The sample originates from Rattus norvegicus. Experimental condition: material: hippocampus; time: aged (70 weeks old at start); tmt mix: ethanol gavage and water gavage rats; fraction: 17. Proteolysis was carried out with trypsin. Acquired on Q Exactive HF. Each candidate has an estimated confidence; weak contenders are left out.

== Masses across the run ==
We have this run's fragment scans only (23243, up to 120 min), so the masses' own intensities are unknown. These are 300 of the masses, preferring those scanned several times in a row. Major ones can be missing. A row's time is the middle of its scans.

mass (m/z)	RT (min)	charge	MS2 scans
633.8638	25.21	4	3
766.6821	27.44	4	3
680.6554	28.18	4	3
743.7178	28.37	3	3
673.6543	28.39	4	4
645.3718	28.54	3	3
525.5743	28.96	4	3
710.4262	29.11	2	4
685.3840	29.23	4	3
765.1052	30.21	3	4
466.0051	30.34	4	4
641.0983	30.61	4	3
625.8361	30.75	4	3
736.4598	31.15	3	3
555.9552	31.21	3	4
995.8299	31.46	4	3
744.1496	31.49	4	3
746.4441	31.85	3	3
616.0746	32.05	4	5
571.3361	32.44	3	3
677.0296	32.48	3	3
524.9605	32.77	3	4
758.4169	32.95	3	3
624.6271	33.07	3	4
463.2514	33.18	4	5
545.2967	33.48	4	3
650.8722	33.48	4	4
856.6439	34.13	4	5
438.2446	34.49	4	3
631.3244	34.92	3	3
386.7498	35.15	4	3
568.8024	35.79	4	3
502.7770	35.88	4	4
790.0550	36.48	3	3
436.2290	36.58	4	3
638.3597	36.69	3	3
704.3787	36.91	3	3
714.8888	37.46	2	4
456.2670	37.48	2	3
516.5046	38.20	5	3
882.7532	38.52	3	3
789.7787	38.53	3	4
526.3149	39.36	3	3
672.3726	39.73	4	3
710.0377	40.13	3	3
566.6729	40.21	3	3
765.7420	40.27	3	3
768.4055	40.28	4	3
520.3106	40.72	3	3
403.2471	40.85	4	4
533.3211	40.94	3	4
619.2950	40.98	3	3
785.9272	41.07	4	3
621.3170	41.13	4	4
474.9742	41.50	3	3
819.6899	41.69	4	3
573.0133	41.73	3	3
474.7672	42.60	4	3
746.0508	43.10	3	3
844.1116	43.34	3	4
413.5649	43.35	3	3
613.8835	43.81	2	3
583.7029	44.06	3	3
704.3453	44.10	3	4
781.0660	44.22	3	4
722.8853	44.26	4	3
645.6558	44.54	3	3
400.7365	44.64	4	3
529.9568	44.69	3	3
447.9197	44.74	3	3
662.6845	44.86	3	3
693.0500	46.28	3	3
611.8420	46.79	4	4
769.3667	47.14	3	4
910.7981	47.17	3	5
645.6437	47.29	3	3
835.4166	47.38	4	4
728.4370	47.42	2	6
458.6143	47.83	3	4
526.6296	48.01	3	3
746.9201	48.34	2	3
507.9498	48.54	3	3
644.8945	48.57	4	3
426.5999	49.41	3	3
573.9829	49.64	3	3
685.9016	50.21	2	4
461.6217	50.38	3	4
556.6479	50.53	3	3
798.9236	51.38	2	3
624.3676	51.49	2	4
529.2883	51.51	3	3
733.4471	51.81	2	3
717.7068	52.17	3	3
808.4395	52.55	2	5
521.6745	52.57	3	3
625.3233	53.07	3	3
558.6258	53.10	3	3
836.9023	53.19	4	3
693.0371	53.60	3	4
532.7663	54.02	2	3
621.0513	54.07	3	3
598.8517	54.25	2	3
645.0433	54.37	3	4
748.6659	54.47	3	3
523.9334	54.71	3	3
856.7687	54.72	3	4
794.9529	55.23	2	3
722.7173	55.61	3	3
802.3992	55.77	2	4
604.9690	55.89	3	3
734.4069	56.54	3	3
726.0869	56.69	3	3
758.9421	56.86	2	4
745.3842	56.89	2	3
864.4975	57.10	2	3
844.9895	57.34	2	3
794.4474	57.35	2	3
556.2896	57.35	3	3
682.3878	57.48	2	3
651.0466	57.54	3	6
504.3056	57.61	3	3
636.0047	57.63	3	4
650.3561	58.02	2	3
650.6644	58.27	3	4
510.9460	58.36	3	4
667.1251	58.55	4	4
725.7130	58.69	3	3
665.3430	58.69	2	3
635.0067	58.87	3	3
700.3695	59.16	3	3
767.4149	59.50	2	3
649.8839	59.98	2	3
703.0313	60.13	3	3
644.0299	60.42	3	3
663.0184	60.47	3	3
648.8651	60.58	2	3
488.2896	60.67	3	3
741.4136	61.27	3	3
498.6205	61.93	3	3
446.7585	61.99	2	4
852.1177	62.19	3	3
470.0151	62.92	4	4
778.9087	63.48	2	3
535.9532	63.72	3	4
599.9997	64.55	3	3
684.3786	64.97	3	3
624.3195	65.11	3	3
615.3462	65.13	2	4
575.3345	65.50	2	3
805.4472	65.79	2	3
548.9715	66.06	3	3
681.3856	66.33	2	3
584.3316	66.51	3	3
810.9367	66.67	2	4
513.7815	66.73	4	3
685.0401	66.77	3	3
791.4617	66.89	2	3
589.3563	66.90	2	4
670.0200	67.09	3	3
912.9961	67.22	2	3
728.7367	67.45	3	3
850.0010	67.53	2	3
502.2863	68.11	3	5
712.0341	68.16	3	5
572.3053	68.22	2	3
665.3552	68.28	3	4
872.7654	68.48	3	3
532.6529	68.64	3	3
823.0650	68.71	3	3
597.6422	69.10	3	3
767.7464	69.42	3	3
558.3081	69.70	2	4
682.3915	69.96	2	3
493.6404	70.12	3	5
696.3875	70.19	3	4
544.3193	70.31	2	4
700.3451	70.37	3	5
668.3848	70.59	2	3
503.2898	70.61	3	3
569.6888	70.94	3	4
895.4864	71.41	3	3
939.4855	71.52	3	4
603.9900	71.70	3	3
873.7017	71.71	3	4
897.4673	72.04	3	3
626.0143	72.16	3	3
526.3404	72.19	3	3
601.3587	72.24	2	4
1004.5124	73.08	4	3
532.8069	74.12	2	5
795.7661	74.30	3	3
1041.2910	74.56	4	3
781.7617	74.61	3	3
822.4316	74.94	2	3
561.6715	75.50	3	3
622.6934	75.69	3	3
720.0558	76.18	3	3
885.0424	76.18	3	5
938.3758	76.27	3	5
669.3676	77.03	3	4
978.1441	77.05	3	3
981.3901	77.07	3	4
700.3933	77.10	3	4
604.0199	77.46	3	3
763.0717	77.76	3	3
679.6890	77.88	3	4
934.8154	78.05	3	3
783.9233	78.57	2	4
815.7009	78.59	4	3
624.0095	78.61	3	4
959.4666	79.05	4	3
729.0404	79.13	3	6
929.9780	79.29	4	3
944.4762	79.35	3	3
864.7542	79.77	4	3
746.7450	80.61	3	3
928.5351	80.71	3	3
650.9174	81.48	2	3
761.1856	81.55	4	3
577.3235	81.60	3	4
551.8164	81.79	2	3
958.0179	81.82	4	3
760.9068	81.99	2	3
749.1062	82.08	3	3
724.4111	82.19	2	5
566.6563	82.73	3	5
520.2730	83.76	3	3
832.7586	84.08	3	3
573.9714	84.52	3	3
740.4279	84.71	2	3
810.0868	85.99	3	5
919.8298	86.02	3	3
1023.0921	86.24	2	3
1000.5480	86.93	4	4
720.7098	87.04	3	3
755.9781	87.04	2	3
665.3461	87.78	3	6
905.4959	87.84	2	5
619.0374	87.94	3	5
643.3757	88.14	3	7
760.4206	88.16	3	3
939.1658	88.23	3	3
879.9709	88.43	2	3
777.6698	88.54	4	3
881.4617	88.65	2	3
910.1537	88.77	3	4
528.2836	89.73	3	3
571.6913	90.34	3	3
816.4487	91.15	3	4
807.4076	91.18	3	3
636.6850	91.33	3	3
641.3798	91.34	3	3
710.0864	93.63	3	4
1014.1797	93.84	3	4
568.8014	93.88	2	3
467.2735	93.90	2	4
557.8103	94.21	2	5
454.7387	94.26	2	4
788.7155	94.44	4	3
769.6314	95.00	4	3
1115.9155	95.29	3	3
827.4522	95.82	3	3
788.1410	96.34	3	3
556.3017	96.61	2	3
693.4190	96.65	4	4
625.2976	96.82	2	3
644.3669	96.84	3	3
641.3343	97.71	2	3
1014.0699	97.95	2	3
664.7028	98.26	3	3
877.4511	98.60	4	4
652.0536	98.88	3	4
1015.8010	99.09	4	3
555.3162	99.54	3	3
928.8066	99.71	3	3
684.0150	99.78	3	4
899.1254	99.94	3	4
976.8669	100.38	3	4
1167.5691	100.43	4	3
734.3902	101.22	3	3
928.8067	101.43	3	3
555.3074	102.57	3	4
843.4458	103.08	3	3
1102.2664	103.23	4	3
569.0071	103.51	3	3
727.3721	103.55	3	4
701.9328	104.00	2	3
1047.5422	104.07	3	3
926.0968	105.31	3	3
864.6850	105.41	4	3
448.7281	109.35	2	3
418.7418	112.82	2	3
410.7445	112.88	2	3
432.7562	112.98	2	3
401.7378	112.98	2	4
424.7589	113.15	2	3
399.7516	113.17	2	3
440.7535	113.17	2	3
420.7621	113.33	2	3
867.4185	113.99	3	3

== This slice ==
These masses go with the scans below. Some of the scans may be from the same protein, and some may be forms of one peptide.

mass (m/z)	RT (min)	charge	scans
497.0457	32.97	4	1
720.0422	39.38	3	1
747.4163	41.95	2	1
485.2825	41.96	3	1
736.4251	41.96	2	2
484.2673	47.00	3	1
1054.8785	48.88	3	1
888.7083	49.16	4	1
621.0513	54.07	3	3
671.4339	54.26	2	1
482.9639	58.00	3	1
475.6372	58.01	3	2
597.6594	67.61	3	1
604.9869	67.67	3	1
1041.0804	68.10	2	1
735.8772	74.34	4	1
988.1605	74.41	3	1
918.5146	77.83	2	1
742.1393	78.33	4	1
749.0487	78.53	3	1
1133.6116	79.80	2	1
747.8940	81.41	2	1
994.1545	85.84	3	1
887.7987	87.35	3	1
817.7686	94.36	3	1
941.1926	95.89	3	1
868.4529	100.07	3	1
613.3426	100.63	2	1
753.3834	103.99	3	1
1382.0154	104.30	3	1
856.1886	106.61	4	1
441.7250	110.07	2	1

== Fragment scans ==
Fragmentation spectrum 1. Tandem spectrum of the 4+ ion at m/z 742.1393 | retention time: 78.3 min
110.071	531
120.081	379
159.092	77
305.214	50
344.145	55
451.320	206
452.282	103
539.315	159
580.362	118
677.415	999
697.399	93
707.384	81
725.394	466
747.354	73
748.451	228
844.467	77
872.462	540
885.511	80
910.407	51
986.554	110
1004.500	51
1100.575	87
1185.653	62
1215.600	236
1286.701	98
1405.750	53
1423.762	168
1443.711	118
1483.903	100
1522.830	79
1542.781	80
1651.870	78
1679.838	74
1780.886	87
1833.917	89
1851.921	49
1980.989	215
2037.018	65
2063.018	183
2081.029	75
Peak labels: 110.071 (Imm-H), 120.081 (Imm-F), 159.092 (Imm-W), 305.214 (intact tag), 344.145 (internal IDD), 451.320 (y(1)), 452.282 (b(1)), 539.315 (b(2)), 580.362 (y(2)), 677.415 (y(3)), 697.399 (a(3)), 707.384 (b(3)-H2O), 725.394 (b(3)), 748.451 (y(4)), 844.467 (a(4)), 872.462 (b(4)), 885.511 (y(5)), 986.554 (y(6)), 1100.575 (b(6)), 1185.653 (y(8)), 1215.600 (b(7)), 1286.701 (y(9)), 1405.750 (y(10)-H2O), 1423.762 (y(10)), 1443.711 (b(9)), 1522.830 (y(11)), 1542.781 (b(10)), 1651.870 (y(12)), 1679.838 (b(11)), 1780.886 (b(12)), 1833.917 (b(13)-H2O), 1851.921 (b(13)), 1980.989 (y(15)), 2063.018 (b(15)-H2O), 2081.029 (b(15))
Candidates: {"(+304.21)-FSWFIDDVEVHTAQTHAPEK(+304.21)": 0.99}
Source protein: Ig gamma-2A chain C region (Igg-2a, P20760)

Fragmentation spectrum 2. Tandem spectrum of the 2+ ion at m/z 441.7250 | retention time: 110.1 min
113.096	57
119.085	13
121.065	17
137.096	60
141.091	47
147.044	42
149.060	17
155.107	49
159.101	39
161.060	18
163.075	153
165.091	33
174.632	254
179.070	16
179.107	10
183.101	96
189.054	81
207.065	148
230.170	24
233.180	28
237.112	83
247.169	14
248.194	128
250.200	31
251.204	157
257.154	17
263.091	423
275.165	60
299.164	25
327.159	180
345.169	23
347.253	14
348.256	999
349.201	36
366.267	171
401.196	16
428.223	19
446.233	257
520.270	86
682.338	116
Peak labels: -
Candidates: none found

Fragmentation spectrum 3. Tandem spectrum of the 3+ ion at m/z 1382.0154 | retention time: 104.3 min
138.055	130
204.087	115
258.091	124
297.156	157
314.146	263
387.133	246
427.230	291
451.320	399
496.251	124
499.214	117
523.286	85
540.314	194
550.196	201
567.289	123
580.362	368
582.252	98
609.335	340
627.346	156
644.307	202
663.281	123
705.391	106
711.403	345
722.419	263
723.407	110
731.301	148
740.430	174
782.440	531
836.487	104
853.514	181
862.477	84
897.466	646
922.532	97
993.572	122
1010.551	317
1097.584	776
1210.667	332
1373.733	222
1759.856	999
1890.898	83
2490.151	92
Peak labels: 258.091 (internal PC(+57.02)), 297.156 (internal PAQ), 314.146 (b(3)), 387.133 (internal PC(+57.02)E), 427.230 (b(4)), 451.320 (y(1)), 499.214 (internal PAQSD), 523.286 (b(5)-NH3), 540.314 (b(5)), 550.196 (internal PC(+57.02)EY), 580.362 (y(2)), 609.335 (b(6)-H2O), 627.346 (b(6)), 644.307 (internal PSTMLN), 663.281 (internal PC(+57.02)EYL), 711.403 (y(3)), 722.419 (b(7)-H2O), 723.407 (b(7)-NH3), 740.430 (b(7)), 782.440 (y(4)), 836.487 (b(8)-NH3), 853.514 (b(8)), 897.466 (y(5)), 922.532 (b(9)-H2O), 993.572 (b(10)-H2O), 1010.551 (y(6)), 1097.584 (y(7)), 1210.667 (y(8)), 1373.733 (y(9)), 1759.856 (y(12)), 1890.898 (y(13)), 2490.151 (y(19))
Candidates: {"NAQLLSLISAPSTMLNPAQSDTMPC(+57.02)EYLSLDAMEK(+304.21)": 0.99}
Source protein: Nck-associated protein 1 (Nckap1, P55161)

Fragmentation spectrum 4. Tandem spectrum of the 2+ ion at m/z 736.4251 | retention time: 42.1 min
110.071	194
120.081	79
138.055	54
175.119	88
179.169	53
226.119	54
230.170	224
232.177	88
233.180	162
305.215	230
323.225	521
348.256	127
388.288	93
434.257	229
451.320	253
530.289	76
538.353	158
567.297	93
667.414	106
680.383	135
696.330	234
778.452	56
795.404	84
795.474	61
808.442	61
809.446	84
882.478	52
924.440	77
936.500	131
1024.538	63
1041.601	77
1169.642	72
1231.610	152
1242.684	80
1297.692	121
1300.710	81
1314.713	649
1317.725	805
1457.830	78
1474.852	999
Peak labels: 305.215 (intact tag), 434.257 (b(1)), 451.320 (y(1)), 538.353 (y(2))
Candidates: {"(+304.21)-EMLQQSK(+304.21)": 0.90}
Source protein: Heat shock protein HSP 90-beta (Hsp90ab1, P34058) (or a close relative)

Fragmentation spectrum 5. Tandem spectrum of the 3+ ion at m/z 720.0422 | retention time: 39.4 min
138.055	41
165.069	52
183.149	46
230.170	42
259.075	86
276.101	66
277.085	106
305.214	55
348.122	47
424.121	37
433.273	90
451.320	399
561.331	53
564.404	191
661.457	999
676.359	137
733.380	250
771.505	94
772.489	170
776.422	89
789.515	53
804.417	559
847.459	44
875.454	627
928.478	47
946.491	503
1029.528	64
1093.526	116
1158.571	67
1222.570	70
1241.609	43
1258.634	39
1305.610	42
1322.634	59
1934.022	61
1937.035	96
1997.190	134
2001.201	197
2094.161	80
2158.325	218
Peak labels: 259.075 (internal M(+15.99)E-H2O), 276.101 (internal M(+15.99)Q), 277.085 (internal M(+15.99)E), 305.214 (intact tag), 348.122 (internal AM(+15.99)E), 424.121 (internal M(+15.99)EM(+15.99)), 433.273 (b(1)), 451.320 (y(1)), 561.331 (b(2)), 564.404 (y(2)), 661.457 (y(3)), 676.359 (b(3)), 733.380 (b(4)), 771.505 (y(4)-H2O), 772.489 (y(4)-NH3), 776.422 (a(5)), 789.515 (y(4)), 804.417 (b(5)), 847.459 (a(6)), 875.454 (b(6)), 928.478 (b(7)-H2O), 946.491 (b(7)), 1029.528 (b(8)-CH4SO), 1093.526 (b(8)), 1158.571 (b(9)-CH4SO), 1222.570 (b(9)), 1305.610 (b(10)-CH4SO)
Candidates: {"(+304.21)-QQDGAAAM(+15.99)EM(+15.99)QPLK(+304.21)": 0.99}
Source protein: Plasma membrane calcium-transporting ATPase 2 (Atp2b2, P11506)

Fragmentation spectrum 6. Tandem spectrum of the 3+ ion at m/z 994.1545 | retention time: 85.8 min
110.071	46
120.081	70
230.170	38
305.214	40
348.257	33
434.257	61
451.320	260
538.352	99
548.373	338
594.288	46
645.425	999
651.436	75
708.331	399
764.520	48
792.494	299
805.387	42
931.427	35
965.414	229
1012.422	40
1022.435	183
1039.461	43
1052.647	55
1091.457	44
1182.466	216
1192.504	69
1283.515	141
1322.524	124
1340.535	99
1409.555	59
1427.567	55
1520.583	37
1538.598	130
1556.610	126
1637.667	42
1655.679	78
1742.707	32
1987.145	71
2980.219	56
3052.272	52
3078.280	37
Peak labels: 120.081 (Imm-F), 305.214 (intact tag), 434.257 (b(1)), 451.320 (y(1)), 548.373 (y(2)), 594.288 (b(2)), 645.425 (y(3)), 708.331 (b(3)), 792.494 (y(4)), 805.387 (b(4)), 965.414 (b(5)), 1022.435 (b(6)), 1052.647 (y(6)), 1182.466 (b(7)), 1283.515 (b(8)), 1322.524 (b(9)-H2O), 1340.535 (b(9)), 1409.555 (b(10)-H2O), 1427.567 (b(10)), 1538.598 (b(11)-H2O), 1556.610 (b(11)), 1637.667 (b(12)-H2O), 1655.679 (b(12)), 1742.707 (b(13))
Candidates: {"(+304.21)-EC(+57.02)NPC(+57.02)GC(+57.02)TGSEVSSVFIFPPK(+304.21)": 0.99}
Source protein: Ig gamma-2A chain C region (Igg-2a, P20760)

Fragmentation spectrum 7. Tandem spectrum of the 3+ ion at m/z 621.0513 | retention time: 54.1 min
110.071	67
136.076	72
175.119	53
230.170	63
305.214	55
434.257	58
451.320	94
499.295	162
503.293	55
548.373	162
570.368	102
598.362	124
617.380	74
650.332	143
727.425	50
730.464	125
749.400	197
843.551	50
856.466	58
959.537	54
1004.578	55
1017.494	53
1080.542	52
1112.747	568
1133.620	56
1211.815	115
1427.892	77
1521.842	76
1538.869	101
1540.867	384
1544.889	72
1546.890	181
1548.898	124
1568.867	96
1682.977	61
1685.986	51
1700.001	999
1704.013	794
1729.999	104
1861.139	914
Peak labels: 305.214 (intact tag), 434.257 (b(1)), 451.320 (y(1)), 548.373 (y(2)), 650.332 (b(3)), 749.400 (b(4)), 959.537 (b(6)), 1112.747 (y(7)), 1211.815 (y(8)), 1427.892 (y(10)), 1861.139 (p)
Candidates: {"(+304.21)-ESEVPLVVRPK(+304.21)": 0.99}
Source protein: G protein-coupled receptor associated sorting protein 2 (Gprasp2, D4A542)

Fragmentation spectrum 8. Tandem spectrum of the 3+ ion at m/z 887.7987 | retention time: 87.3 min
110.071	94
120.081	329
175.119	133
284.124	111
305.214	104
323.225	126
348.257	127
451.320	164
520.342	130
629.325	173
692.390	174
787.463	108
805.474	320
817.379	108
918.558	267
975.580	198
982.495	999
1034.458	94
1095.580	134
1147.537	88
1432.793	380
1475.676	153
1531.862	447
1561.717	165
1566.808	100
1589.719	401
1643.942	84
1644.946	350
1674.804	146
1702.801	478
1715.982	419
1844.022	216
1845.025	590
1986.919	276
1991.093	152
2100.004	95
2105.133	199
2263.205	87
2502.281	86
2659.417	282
Peak labels: 120.081 (Imm-F), 175.119 (y(1)), 305.214 (intact tag), 629.325 (y(5)), 692.390 (b(4)), 787.463 (b(5)-H2O), 805.474 (b(5)), 918.558 (b(6)), 975.580 (b(7)), 982.495 (y(9)), 1095.580 (y(10)), 1566.808 (b(12))
Candidates: {"(+304.21)-NVSSILGFDSNQLPANAPIEDR": 0.90}
Source protein: [Pyruvate dehydrogenase [acetyl-transferring]]-phosphatase 1, mitochondrial (Pdp1, O88483)

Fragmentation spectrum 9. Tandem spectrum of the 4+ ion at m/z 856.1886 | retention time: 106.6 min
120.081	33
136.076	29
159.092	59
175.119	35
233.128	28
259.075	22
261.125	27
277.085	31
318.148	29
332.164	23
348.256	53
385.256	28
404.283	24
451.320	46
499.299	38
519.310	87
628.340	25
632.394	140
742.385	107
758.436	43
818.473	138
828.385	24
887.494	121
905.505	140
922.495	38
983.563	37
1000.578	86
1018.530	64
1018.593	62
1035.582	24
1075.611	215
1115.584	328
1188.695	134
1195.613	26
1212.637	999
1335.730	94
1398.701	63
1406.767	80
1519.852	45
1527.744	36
Peak labels: 136.076 (Imm-Y), 159.092 (Imm-W), 175.119 (y(1)), 259.075 (internal EM(+15.99)-H2O), 261.125 (internal IM(+15.99)), 277.085 (internal EM(+15.99)), 318.148 (internal GIM(+15.99)), 332.164 (internal IM(+15.99)A), 385.256 (y(3)), 404.283 (b(1)), 499.299 (y(4)), 519.310 (b(2)), 628.340 (y(5)), 632.394 (b(3)), 742.385 (y(6)), 818.473 (b(4)), 887.494 (b(5)-H2O), 905.505 (b(5)), 1000.578 (b(6)-H2O), 1018.530 (y(8)), 1018.593 (b(6)), 1075.611 (b(7)), 1115.584 (y(9)), 1188.695 (b(8)), 1195.613 (y(10)-NH3), 1212.637 (y(10)), 1335.730 (b(9)), 1398.701 (y(12)), 1406.767 (b(10)), 1519.852 (b(11)), 1527.744 (y(13))
Candidates: {"(+304.21)-VDIWSLGIM(+15.99)AIEM(+15.99)VEGEPPYLNENPLR": 0.99}
Source protein: Serine/threonine-protein kinase PAK 2 (Pak2, Q64303) (or a close relative)

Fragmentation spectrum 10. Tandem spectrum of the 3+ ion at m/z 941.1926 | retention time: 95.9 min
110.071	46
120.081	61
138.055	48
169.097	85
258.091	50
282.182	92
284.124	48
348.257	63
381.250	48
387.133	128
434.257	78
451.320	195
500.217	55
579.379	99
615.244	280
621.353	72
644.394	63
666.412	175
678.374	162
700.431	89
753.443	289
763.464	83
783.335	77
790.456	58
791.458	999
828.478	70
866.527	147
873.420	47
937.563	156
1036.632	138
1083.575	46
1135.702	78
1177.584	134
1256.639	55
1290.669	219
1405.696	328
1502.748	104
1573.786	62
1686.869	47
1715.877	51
Peak labels: 169.097 (internal PA), 258.091 (internal PC(+57.02)), 282.182 (internal PAL), 284.124 (internal DPA), 381.250 (internal PALV), 387.133 (internal PC(+57.02)E), 451.320 (y(1)), 500.217 (internal LPC(+57.02)E), 579.379 (y(2)), 615.244 (internal PC(+57.02)EID), 621.353 (b(4)), 666.412 (y(3)), 678.374 (b(5)), 700.431 (y(11)-NH3(2+)), 753.443 (y(4)), 763.464 (a(6)), 791.458 (b(6)), 866.527 (y(5)), 937.563 (y(6)), 1036.632 (y(7)), 1135.702 (y(8)), 1177.584 (b(9)), 1290.669 (b(10)), 1405.696 (b(11)), 1502.748 (b(12)), 1573.786 (b(13)), 1686.869 (b(14))
Candidates: {"(+304.21)-SSAAGLPC(+57.02)EIDPALVVALSSQK(+304.21)": 0.99}
Source protein: Nck-associated protein 1 (Nckap1, P55161)

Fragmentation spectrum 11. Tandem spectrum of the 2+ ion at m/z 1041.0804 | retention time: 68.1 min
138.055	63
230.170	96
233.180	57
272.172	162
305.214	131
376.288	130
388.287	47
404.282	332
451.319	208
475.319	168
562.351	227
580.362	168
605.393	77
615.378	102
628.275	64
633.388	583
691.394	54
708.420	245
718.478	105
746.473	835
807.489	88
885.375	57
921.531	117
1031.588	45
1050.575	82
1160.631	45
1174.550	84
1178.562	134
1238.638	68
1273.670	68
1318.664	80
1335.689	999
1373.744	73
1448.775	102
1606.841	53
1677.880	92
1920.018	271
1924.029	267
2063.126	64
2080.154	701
Peak labels: 305.214 (intact tag), 376.288 (a(1)), 404.282 (b(1)), 451.319 (y(1)), 475.319 (b(2)), 562.351 (b(3)), 580.362 (y(2)), 605.393 (a(4)), 615.378 (b(4)-H2O), 628.275 (internal PGMENV), 633.388 (b(4)), 691.394 (y(3)-NH3), 708.420 (y(3)), 718.478 (a(5)), 746.473 (b(5)), 807.489 (y(4)), 921.531 (y(5)), 1031.588 (b(8)), 1050.575 (y(6)), 1160.631 (b(9)), 1238.638 (y(8)), 1318.664 (y(9)-NH3), 1335.689 (y(9)), 1373.744 (b(11)), 1448.775 (y(10)), 1606.841 (y(12)), 1677.880 (y(13))
Candidates: {"(+304.21)-VASALPGMENVQEK(+304.21)": 0.99}
Source protein: a variant or close relative of Ras-related protein Rab-6A (Rab6a, Q9WVB1)

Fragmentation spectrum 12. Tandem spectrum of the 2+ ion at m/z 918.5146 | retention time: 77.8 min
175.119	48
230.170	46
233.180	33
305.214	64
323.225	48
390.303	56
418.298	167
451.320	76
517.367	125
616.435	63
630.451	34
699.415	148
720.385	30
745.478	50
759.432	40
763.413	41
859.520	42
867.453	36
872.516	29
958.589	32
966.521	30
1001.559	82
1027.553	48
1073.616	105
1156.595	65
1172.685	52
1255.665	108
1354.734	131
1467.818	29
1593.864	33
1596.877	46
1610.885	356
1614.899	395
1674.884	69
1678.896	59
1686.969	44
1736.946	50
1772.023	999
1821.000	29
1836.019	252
Peak labels: 175.119 (y(1)), 305.214 (intact tag), 390.303 (a(1)), 418.298 (b(1)), 517.367 (b(2)), 616.435 (b(3)), 699.415 (y(6)-CH4SO), 745.478 (b(4)), 763.413 (y(6)), 859.520 (b(5)), 958.589 (b(6)), 1027.553 (y(9)-CH4SO), 1073.616 (b(7)), 1156.595 (y(10)-CH4SO), 1172.685 (b(8)), 1255.665 (y(11)-CH4SO), 1354.734 (y(12)-CH4SO), 1836.019 (p)
Candidates: {"(+304.21)-LVVENVDVLTQM(+15.99)R": 0.99}
Source protein: Nck-associated protein 1 (Nckap1, P55161)

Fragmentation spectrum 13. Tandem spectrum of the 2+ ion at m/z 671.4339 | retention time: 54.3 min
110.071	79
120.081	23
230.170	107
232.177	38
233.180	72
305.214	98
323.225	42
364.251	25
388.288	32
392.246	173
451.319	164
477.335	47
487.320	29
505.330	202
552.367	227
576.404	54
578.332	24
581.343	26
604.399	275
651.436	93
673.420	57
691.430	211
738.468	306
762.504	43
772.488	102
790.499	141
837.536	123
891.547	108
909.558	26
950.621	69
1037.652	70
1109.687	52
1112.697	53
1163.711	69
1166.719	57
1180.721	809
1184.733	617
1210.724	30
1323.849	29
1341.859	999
Peak labels: 305.214 (intact tag), 364.251 (a(1)), 392.246 (b(1)), 451.319 (y(1)), 477.335 (a(2)), 487.320 (b(2)-H2O), 505.330 (b(2)), 552.367 (y(2)), 576.404 (a(3)), 604.399 (b(3)), 651.436 (y(3)), 673.420 (b(4)-H2O), 691.430 (b(4)), 738.468 (y(4)), 762.504 (a(5)), 772.488 (b(5)-H2O), 790.499 (b(5)), 837.536 (y(5)), 891.547 (b(6)), 950.621 (y(6)), 1341.859 (p)
Candidates: {"(+304.21)-SLVSVTK(+304.21)": 0.99}
Source protein: Heat shock protein HSP 90-beta (Hsp90ab1, P34058)

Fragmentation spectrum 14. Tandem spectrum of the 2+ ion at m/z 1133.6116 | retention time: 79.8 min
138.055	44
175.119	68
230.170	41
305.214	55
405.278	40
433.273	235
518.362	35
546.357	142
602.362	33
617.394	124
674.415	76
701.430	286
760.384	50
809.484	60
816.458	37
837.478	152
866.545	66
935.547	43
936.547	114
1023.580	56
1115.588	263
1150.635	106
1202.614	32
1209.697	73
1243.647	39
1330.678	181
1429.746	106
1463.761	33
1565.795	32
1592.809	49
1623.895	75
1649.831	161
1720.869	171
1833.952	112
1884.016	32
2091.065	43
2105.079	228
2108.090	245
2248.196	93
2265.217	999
Peak labels: 175.119 (y(1)), 305.214 (intact tag), 405.278 (a(1)), 433.273 (b(1)), 518.362 (a(2)), 546.357 (b(2)), 602.362 (y(5)), 617.394 (b(3)), 674.415 (b(4)), 701.430 (y(6)), 809.484 (a(5)), 816.458 (y(7)), 837.478 (b(5)), 936.547 (b(6)), 1023.580 (b(7)), 1115.588 (y(10)), 1243.647 (y(11)), 1330.678 (y(12)), 1429.746 (y(13)), 1565.795 (b(12)), 1592.809 (y(14)), 1649.831 (y(15)), 1720.869 (y(16)), 1833.952 (y(17))
Candidates: {"(+304.21)-QIAGYVSQPMADVSVLQR": 0.99}
Source protein: Engulfment and cell motility 2 (Elmo2, A0A8I6G6K9)

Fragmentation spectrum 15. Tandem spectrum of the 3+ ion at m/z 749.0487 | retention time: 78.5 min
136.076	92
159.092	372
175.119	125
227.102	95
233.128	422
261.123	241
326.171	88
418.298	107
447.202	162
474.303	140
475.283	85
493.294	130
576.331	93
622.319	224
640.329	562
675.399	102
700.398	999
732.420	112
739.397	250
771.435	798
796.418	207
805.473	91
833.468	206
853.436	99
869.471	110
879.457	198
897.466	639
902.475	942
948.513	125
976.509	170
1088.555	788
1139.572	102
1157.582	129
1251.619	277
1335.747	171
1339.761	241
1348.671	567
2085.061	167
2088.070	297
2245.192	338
Peak labels: 136.076 (Imm-Y), 159.092 (Imm-W), 175.119 (y(1)), 227.102 (internal PE), 233.128 (internal PY-CO), 261.123 (internal PY), 326.171 (internal PEV), 447.202 (internal PYW), 474.303 (y(4)), 475.283 (b(2)-H2O), 493.294 (b(2)), 576.331 (b(3)-CH4SO), 622.319 (b(3)-H2O), 640.329 (b(3)), 675.399 (b(4)-CH4SO), 700.398 (y(6)), 732.420 (b(5)-CH4SO), 739.397 (b(4)), 771.435 (y(7)), 796.418 (b(5)), 833.468 (b(6)-CH4SO), 869.471 (a(6)), 879.457 (b(6)-H2O), 897.466 (b(6)), 902.475 (y(8)), 976.509 (b(7)-H2O), 1088.555 (y(9)), 1139.572 (b(8)-H2O), 1157.582 (b(8)), 1251.619 (y(10)), 1348.671 (y(11))
Candidates: {"(+304.21)-STM(+15.99)VGTPYWMAPEVVTR": 0.99}
Source protein: Serine/threonine-protein kinase PAK 2 (Pak2, Q64303) (or a close relative)

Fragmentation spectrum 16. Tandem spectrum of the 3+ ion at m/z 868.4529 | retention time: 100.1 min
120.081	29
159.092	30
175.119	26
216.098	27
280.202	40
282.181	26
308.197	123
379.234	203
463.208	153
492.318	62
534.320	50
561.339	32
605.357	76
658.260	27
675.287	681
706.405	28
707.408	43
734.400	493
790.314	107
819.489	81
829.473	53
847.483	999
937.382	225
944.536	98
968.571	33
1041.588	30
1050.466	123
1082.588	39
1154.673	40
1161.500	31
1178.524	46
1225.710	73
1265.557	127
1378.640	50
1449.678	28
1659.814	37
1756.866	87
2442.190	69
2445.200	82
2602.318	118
Peak labels: 120.081 (Imm-F), 175.119 (y(1)), 216.098 (internal SQ), 282.181 (internal PLA), 308.197 (internal LPP), 379.234 (internal PPLA), 463.208 (y(4)), 492.318 (internal PPLAL), 534.320 (b(2)), 605.357 (b(3)), 658.260 (y(6)-NH3), 675.287 (y(6)), 706.405 (a(4)), 734.400 (b(4)), 790.314 (y(7)), 819.489 (a(5)), 829.473 (b(5)-H2O), 847.483 (b(5)), 937.382 (y(8)), 944.536 (b(6)), 1041.588 (b(7)), 1050.466 (y(9)), 1154.673 (b(8)), 1161.500 (y(10)-NH3), 1178.524 (y(10)), 1225.710 (b(9)), 1265.557 (y(11)), 1378.640 (y(12)), 1449.678 (y(13)), 1659.814 (y(15)), 1756.866 (y(16))
Candidates: {"(+304.21)-TQAELPPLALSQLFDPDAC(+57.02)GR": 0.99}
Source protein: NLR family member X1 (Nlrx1, Q5FVQ8)

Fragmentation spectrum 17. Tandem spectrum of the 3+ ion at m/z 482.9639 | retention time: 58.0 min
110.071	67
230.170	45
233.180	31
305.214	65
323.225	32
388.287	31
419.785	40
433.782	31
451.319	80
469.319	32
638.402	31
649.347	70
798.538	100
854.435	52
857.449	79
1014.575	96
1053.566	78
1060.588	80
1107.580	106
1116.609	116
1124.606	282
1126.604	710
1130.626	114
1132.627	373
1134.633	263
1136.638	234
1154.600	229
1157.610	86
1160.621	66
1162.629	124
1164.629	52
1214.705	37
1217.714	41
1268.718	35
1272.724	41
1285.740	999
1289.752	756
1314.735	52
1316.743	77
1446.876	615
Peak labels: -
Candidates: no confident match

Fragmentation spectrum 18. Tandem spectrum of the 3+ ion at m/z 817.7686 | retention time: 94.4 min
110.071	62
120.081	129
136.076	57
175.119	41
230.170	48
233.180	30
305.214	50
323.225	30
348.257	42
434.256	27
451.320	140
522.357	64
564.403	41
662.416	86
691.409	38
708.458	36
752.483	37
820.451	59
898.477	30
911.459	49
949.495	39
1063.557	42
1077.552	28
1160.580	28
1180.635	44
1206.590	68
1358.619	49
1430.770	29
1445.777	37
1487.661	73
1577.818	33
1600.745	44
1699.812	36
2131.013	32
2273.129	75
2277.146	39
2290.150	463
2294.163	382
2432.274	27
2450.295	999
Peak labels: 305.214 (intact tag), 434.256 (b(1)), 451.320 (y(1)), 564.403 (y(2)), 752.483 (y(4)), 820.451 (y(12)-H2O(2+)), 1358.619 (b(9)), 1430.770 (y(10)), 1487.661 (b(10)), 1600.745 (b(11)), 1699.812 (b(12))
Candidates: {"(+304.21)-EC(+57.02)SLQVAEDELVSTLK(+304.21) plus a sodium ion in place of a proton (+21.982 Da), site not determined": 0.40}
Source protein: Ubiquitin-like protein 4A (Ubl4a, B2GV38), if the peptide is right

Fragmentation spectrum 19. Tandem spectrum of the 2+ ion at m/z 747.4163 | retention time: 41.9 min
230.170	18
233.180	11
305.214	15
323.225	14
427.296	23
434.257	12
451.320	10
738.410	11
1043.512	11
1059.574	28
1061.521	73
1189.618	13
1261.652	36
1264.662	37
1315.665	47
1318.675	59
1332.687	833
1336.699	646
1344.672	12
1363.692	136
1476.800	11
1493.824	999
Peak labels: -
Candidates: no reliable match

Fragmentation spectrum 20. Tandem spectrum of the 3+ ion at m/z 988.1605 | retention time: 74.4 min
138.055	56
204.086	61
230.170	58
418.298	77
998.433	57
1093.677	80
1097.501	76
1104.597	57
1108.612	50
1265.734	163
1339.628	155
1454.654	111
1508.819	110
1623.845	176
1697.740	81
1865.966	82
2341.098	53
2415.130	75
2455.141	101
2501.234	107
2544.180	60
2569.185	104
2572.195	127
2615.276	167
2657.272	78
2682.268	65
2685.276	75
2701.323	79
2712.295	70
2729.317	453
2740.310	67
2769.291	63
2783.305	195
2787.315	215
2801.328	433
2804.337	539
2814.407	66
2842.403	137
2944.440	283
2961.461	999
Peak labels: -
Candidates: no confident match

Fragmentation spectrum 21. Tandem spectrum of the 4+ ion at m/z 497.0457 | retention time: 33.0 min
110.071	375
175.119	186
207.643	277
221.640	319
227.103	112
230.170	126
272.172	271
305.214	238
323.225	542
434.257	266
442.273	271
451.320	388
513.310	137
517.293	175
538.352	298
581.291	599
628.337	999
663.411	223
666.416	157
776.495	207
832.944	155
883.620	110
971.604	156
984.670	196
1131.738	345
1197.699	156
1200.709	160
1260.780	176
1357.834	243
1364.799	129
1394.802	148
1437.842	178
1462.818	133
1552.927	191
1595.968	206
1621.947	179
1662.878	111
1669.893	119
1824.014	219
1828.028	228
Peak labels: 110.071 (Imm-H), 221.640 (b(1)(2+)), 305.214 (intact tag), 442.273 (b(1)), 451.320 (y(1)), 513.310 (b(2)), 628.337 (b(3)), 883.620 (y(2)), 984.670 (y(3)), 1131.738 (y(4)), 1260.780 (y(5)), 1357.834 (y(6))
Candidates: {"(+304.21)-HADPEFTK(+304.21)K(+304.21)": 0.99}
Source protein: Inter-alpha-trypsin inhibitor heavy chain 2 (Itih2, A0A8I5ZVC4)

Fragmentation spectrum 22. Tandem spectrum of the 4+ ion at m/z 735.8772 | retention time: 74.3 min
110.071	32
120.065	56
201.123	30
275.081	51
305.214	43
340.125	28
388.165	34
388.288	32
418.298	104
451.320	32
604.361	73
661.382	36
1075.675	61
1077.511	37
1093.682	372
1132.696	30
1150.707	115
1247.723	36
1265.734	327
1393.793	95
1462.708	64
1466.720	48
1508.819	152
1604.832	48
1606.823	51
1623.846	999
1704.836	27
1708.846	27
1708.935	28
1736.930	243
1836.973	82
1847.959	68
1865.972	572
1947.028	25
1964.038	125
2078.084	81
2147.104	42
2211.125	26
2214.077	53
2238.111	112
Peak labels: 120.065 (y(1)), 275.081 (internal NC(+57.02)), 305.214 (intact tag), 388.165 (internal NC(+57.02)L), 418.298 (b(1)), 604.361 (b(3)), 661.382 (b(4)), 1075.675 (b(5)-H2O), 1093.682 (b(5)), 1132.696 (b(6)-H2O), 1150.707 (b(6)), 1247.723 (b(7)-H2O), 1265.734 (b(7)), 1393.793 (b(8)), 1508.819 (b(9)), 1606.823 (b(10)-NH3), 1623.846 (b(10)), 1708.935 (a(11)), 1736.930 (b(11)), 1847.959 (b(12)-H2O), 1865.972 (b(12)), 1947.028 (b(13)-H2O)
Candidates: {"(+304.21)-LEGGK(+304.21)GDQDDLEVNC(+57.02)LQNNLT": 0.99}
Source protein: Chondroitin sulfate proteoglycan 5 (Cspg5, Q9ERQ6)

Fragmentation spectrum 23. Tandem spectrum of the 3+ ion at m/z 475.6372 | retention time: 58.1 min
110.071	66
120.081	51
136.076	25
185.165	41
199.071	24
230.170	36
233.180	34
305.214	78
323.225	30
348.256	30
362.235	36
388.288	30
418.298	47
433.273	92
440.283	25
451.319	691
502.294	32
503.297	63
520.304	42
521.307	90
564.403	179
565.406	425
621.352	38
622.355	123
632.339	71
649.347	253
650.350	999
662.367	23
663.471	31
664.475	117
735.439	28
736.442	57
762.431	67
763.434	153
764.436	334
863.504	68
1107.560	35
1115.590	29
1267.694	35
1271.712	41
Peak labels: 305.214 (intact tag), 362.235 (b(1)), 433.273 (b(2)), 451.319 (y(1)), 502.294 (b(3)-H2O), 520.304 (b(3)), 564.403 (y(2)), 621.352 (a(4)), 649.347 (b(4)), 663.471 (y(3)), 762.431 (b(5))
Candidates: {"(+304.21)-GASEIVLK(+304.21)": 0.99}
Source protein: Plasma membrane calcium-transporting ATPase 2 (Atp2b2, P11506)

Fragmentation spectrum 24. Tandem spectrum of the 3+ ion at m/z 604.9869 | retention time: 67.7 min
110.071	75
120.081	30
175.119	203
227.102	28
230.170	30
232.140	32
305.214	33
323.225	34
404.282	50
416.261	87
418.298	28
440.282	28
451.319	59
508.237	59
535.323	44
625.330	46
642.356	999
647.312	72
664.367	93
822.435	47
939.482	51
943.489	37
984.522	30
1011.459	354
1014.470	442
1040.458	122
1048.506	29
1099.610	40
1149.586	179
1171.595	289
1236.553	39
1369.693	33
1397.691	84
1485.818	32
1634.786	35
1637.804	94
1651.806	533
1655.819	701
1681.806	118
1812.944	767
Peak labels: 175.119 (y(1)), 305.214 (intact tag), 404.282 (b(1)), 416.261 (y(3)), 535.323 (b(2)), 625.330 (y(5)-NH3), 642.356 (y(5)), 664.367 (b(3)), 822.435 (b(5)), 1149.586 (y(10)), 1171.595 (b(8)), 1369.693 (a(10)), 1397.691 (b(10)), 1812.944 (p)
Candidates: {"(+304.21)-VMETGVIDPEIQR with a sodium ion in place of a proton (+21.982 Da) (unlocalised)": 0.90}
Source protein: Contactin-associated protein 1 (Cntnap1, P97846)

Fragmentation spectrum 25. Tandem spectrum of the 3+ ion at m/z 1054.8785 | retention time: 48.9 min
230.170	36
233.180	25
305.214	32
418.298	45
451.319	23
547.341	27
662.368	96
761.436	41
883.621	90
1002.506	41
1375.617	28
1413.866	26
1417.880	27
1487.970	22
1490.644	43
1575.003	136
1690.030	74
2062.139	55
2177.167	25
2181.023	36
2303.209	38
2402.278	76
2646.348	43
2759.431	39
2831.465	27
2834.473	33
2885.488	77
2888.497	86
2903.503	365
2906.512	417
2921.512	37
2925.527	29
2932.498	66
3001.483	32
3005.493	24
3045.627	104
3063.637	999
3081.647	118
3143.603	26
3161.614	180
Peak labels: -
Candidates: no reliable match

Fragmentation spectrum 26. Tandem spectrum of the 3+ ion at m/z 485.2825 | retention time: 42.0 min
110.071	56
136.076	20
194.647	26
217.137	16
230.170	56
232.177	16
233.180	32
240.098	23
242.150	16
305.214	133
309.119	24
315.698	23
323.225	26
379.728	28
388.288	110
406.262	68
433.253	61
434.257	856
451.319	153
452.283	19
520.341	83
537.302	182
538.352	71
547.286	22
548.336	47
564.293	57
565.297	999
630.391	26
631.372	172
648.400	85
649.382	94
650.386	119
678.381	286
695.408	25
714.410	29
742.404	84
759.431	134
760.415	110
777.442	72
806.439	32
Compared with scan 4, this peptide measures about 18.01 Da lighter. Recurring here: scan 4's b(1) and y(1). Moved by the same mass: scan 4's y(2) to 520.341.
Peak labels: 242.150 (internal LQ), 305.214 (intact tag), 315.698 (y(3)-H2O(2+)), 379.728 (y(4)-H2O(2+)), 406.262 (a(1)), 434.257 (b(1)), 451.319 (y(1)), 520.341 (y(2)), 537.302 (a(2)), 547.286 (b(2)-H2O), 565.297 (b(2)), 630.391 (y(3)-H2O), 631.372 (y(3)-NH3), 648.400 (y(3)), 650.386 (a(3)), 678.381 (b(3)), 759.431 (y(4)-NH3), 806.439 (b(4))
Candidates: {"(+304.21)-EMLQQS(-18.01)K(+304.21)": 0.75}
Source protein: Heat shock protein HSP 90-beta (Hsp90ab1, P34058) (or a close relative), if the peptide is right

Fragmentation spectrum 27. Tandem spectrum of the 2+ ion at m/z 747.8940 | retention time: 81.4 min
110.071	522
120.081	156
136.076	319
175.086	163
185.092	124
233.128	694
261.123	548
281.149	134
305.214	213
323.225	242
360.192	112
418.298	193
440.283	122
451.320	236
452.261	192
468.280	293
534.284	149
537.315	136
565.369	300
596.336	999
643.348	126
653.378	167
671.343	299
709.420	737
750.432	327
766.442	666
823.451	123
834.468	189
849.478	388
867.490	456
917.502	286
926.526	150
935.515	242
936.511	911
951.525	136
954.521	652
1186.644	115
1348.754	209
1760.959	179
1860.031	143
Peak labels: 136.076 (Imm-Y), 185.092 (internal SP), 233.128 (internal PY-CO), 261.123 (internal PY), 281.149 (y(2)), 305.214 (intact tag), 360.192 (internal PYV), 440.283 (a(1)), 468.280 (b(1)), 596.336 (b(2)), 709.420 (b(3)), 766.442 (b(4)), 849.478 (b(5)-H2O), 867.490 (b(5)), 926.526 (a(6)), 936.511 (b(6)-H2O), 954.521 (b(6))
Candidates: {"(+304.21)-YQLGTSPYVY": 0.99}
Source protein: Contactin-associated protein 1 (Cntnap1, P97846)

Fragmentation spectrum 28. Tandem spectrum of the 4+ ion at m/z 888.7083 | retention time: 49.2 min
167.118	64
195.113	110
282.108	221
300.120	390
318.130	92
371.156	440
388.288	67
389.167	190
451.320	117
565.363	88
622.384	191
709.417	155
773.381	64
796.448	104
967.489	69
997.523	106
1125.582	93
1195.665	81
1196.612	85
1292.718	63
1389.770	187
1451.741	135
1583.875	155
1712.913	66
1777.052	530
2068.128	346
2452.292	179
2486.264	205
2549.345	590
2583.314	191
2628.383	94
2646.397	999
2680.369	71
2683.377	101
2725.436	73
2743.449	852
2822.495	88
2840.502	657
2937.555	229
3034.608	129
Peak labels: 167.118 (internal PP-CO), 195.113 (internal PP), 300.120 (b(3)-H2O), 318.130 (b(3)), 371.156 (b(4)-H2O), 389.167 (b(4)), 451.320 (y(1)), 565.363 (y(2)), 622.384 (y(3)), 709.417 (y(4)), 796.448 (y(5)), 997.523 (y(8)), 1125.582 (y(10)), 1196.612 (y(11)), 1451.741 (y(14)), 2068.128 (y(17)), 2452.292 (y(21)), 2549.345 (y(22)), 2628.383 (y(23)-H2O), 2646.397 (y(23)), 2725.436 (y(24)-H2O), 2743.449 (y(24)), 2822.495 (y(25)-H2O), 2840.502 (y(25)), 2937.555 (y(26)), 3034.608 (y(27))
Candidates: {"(+42.01)-SSTAEPPPPPPPESAPSK(+304.21)PSAAGAGGSSSGNK(+304.21)": 0.99}
Source protein: SWI/SNF related, matrix associated, actin dependent regulator of chromatin, subfamily a, member 5 (Smarca5, A0A8I5ZQQ5)

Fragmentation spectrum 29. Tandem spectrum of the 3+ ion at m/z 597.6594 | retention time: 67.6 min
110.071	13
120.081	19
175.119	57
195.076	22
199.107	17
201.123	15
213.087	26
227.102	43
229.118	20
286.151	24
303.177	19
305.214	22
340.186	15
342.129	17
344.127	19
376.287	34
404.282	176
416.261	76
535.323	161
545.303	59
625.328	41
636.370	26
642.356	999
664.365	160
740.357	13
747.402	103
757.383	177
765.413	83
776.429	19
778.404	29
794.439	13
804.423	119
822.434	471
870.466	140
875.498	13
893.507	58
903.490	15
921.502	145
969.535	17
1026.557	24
Against scan 24, the neutral mass is about 21.98 Da lighter. Shared peaks include scan 24's b(1), b(2), b(3), b(5), y(1), y(3) and y(5).
Peak labels: 175.119 (y(1)), 199.107 (internal PE-CO), 201.123 (internal ID-CO), 213.087 (internal DP), 227.102 (internal PE), 229.118 (internal ID), 286.151 (y(2)-NH3), 303.177 (y(2)), 305.214 (intact tag), 340.186 (internal PEI), 342.129 (internal DPE), 376.287 (a(1)), 404.282 (b(1)), 416.261 (y(3)), 535.323 (b(2)), 545.303 (y(4)), 625.328 (y(5)-NH3), 636.370 (a(3)), 642.356 (y(5)), 664.365 (b(3)), 740.357 (y(6)-NH3), 747.402 (b(4)-H2O), 757.383 (y(6)), 765.413 (b(4)), 794.439 (a(5)), 804.423 (b(5)-H2O), 822.434 (b(5)), 870.466 (y(7)), 893.507 (a(6)), 903.490 (b(6)-H2O), 921.502 (b(6)), 969.535 (y(8)), 1026.557 (y(9))
Candidates: {"(+304.21)-VMETGVIDPEIQR": 0.99}
Source protein: Contactin-associated protein 1 (Cntnap1, P97846)

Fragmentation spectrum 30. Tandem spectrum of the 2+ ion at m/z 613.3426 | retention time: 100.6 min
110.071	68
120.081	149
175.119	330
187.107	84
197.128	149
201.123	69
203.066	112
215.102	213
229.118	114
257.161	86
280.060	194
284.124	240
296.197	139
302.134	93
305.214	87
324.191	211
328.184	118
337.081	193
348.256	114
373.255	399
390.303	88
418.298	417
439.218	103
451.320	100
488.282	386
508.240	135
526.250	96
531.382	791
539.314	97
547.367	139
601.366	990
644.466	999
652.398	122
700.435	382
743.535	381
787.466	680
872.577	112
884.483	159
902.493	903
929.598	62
Peak labels: -
Candidates: none found

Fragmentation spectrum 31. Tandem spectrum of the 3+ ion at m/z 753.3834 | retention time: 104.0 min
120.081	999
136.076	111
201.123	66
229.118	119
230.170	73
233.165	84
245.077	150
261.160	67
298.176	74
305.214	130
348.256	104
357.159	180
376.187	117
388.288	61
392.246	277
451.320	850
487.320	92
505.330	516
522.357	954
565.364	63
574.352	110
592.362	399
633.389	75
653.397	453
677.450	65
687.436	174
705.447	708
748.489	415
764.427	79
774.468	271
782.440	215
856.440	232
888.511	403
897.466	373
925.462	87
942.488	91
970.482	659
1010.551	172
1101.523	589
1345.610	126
Peak labels: 120.081 (Imm-F), 201.123 (internal LS), 229.118 (internal LD), 233.165 (internal FL-CO), 245.077 (internal DE), 261.160 (internal FL), 305.214 (intact tag), 376.187 (internal FLD), 392.246 (b(1)), 451.320 (y(1)), 487.320 (b(2)-H2O), 505.330 (b(2)), 522.357 (y(2)), 574.352 (b(3)-H2O), 592.362 (b(3)), 653.397 (y(3)), 677.450 (a(4)), 687.436 (b(4)-H2O), 705.447 (b(4)), 764.427 (y(4)-H2O), 782.440 (y(4)), 856.440 (b(5)), 897.466 (y(5)), 942.488 (a(6)), 970.482 (b(6)), 1010.551 (y(6)), 1101.523 (b(7))
Candidates: {"(+304.21)-SLSLC(+47.98)NMFLDEMAK(+304.21)": 0.90}
Source protein: Nck-associated protein 1 (Nckap1, P55161)

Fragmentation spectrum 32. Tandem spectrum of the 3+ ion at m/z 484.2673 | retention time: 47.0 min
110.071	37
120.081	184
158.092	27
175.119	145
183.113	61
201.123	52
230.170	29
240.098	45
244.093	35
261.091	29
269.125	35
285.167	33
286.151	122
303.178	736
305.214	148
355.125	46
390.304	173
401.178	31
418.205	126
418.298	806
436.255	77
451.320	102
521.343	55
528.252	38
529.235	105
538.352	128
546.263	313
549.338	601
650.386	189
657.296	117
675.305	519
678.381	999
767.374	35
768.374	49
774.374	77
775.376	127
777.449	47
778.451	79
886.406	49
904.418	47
Peak labels: -
Candidates: none found
Seems to contain ions of: (+304.21)-LMEVEQDQR (3+, m/z 484.59): 175.119 (y(1)), 303.178 (y(2)), 418.205 (y(3)), 546.263 (y(4)), 549.338 (b(2)), 675.305 (y(5)), 678.381 (b(3)), 774.374 (y(6)), 777.449 (b(4))

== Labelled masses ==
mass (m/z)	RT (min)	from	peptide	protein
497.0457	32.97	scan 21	(+304.21)-HADPEFTK(+304.21)K(+304.21)	Itih2
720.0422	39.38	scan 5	(+304.21)-QQDGAAAM(+15.99)EM(+15.99)QPLK(+304.21)	Atp2b2
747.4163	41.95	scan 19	unknown	-
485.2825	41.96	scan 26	(+304.21)-EMLQQS(-18.01)K(+304.21) (uncertain)	Hsp90ab1 (or a close relative), if the peptide is right
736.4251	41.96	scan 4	(+304.21)-EMLQQSK(+304.21)	Hsp90ab1 (or a close relative)
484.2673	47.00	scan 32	unknown	-
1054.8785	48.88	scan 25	unknown	-
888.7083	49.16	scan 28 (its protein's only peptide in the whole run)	(+42.01)-SSTAEPPPPPPPESAPSK(+304.21)PSAAGAGGSSSGNK(+304.21)	Smarca5 (rests on one peptide)
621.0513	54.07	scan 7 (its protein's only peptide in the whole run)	(+304.21)-ESEVPLVVRPK(+304.21)	Gprasp2 (rests on one peptide)
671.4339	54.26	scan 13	(+304.21)-SLVSVTK(+304.21)	Hsp90ab1
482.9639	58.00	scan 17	unknown	-
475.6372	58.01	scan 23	(+304.21)-GASEIVLK(+304.21)	Atp2b2
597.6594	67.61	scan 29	(+304.21)-VMETGVIDPEIQR	Cntnap1
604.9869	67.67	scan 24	(+304.21)-VMETGVIDPEIQR + a sodium ion in place of a proton (+21.982 Da) (site open)	Cntnap1
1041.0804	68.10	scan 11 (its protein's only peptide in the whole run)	(+304.21)-VASALPGMENVQEK(+304.21)	a variant or close relative of Rab6a (rests on one peptide)
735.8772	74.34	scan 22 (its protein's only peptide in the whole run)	(+304.21)-LEGGK(+304.21)GDQDDLEVNC(+57.02)LQNNLT	Cspg5 (rests on one peptide)
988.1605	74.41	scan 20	unknown	-
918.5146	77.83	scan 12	(+304.21)-LVVENVDVLTQM(+15.99)R	Nckap1
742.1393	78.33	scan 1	(+304.21)-FSWFIDDVEVHTAQTHAPEK(+304.21)	Igg-2a
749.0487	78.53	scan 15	(+304.21)-STM(+15.99)VGTPYWMAPEVVTR	Pak2 (or a close relative)
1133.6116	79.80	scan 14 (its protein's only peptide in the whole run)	(+304.21)-QIAGYVSQPMADVSVLQR	Elmo2 (rests on one peptide)
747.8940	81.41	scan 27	(+304.21)-YQLGTSPYVY	Cntnap1
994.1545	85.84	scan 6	(+304.21)-EC(+57.02)NPC(+57.02)GC(+57.02)TGSEVSSVFIFPPK(+304.21)	Igg-2a
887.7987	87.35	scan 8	(+304.21)-NVSSILGFDSNQLPANAPIEDR	Pdp1
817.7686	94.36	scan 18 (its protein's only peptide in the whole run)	(+304.21)-EC(+57.02)SLQVAEDELVSTLK(+304.21) and a sodium ion in place of a proton (+21.982 Da), position not fixed by the fragments (only a guess)	Ubl4a, if the peptide is right (rests on one peptide)
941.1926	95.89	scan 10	(+304.21)-SSAAGLPC(+57.02)EIDPALVVALSSQK(+304.21)	Nckap1
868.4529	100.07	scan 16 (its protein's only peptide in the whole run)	(+304.21)-TQAELPPLALSQLFDPDAC(+57.02)GR	Nlrx1 (rests on one peptide)
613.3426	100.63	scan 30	unknown	-
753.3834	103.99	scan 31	(+304.21)-SLSLC(+47.98)NMFLDEMAK(+304.21)	Nckap1
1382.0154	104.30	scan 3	NAQLLSLISAPSTMLNPAQSDTMPC(+57.02)EYLSLDAMEK(+304.21)	Nckap1
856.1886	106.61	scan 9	(+304.21)-VDIWSLGIM(+15.99)AIEM(+15.99)VEGEPPYLNENPLR	Pak2 (or a close relative)
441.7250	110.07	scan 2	unknown	-

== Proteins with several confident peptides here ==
- Scans 1 and 6: 2 peptides of Ig gamma-2A chain C region (Igg-2a, P20760). These scans cover residues 101-121 and 150-169 of its 322 residues.
- Scans 3, 10, 12 and 31: 4 peptides of Nck-associated protein 1 (Nckap1, P55161). These scans cover residues 226-260, 595-608, 869-881 and 962-983 of its 1128 residues.
- Scans 4 and 13: 2 peptides of Heat shock protein HSP 90-beta (Hsp90ab1, P34058). These scans cover residues 393-399 and 532-538 of its 724 residues. 1 of the peptides could also come from a close relative. Scan 26 may belong here too.
- Scans 5 and 23: 2 peptides of Plasma membrane calcium-transporting ATPase 2 (Atp2b2, P11506). These scans cover residues 350-363 and 626-633 of its 1243 residues.
- Scans 9 and 15: 2 peptides of Serine/threonine-protein kinase PAK 2 (Pak2, Q64303). These scans cover residues 401-417 and 424-450 of its 524 residues. Each could also come from a close relative.
- Scans 24, 27 and 29: 2 peptides of Contactin-associated protein 1 (Cntnap1, P97846). These scans cover residues 1123-1132 and 1189-1201 of its 1381 residues.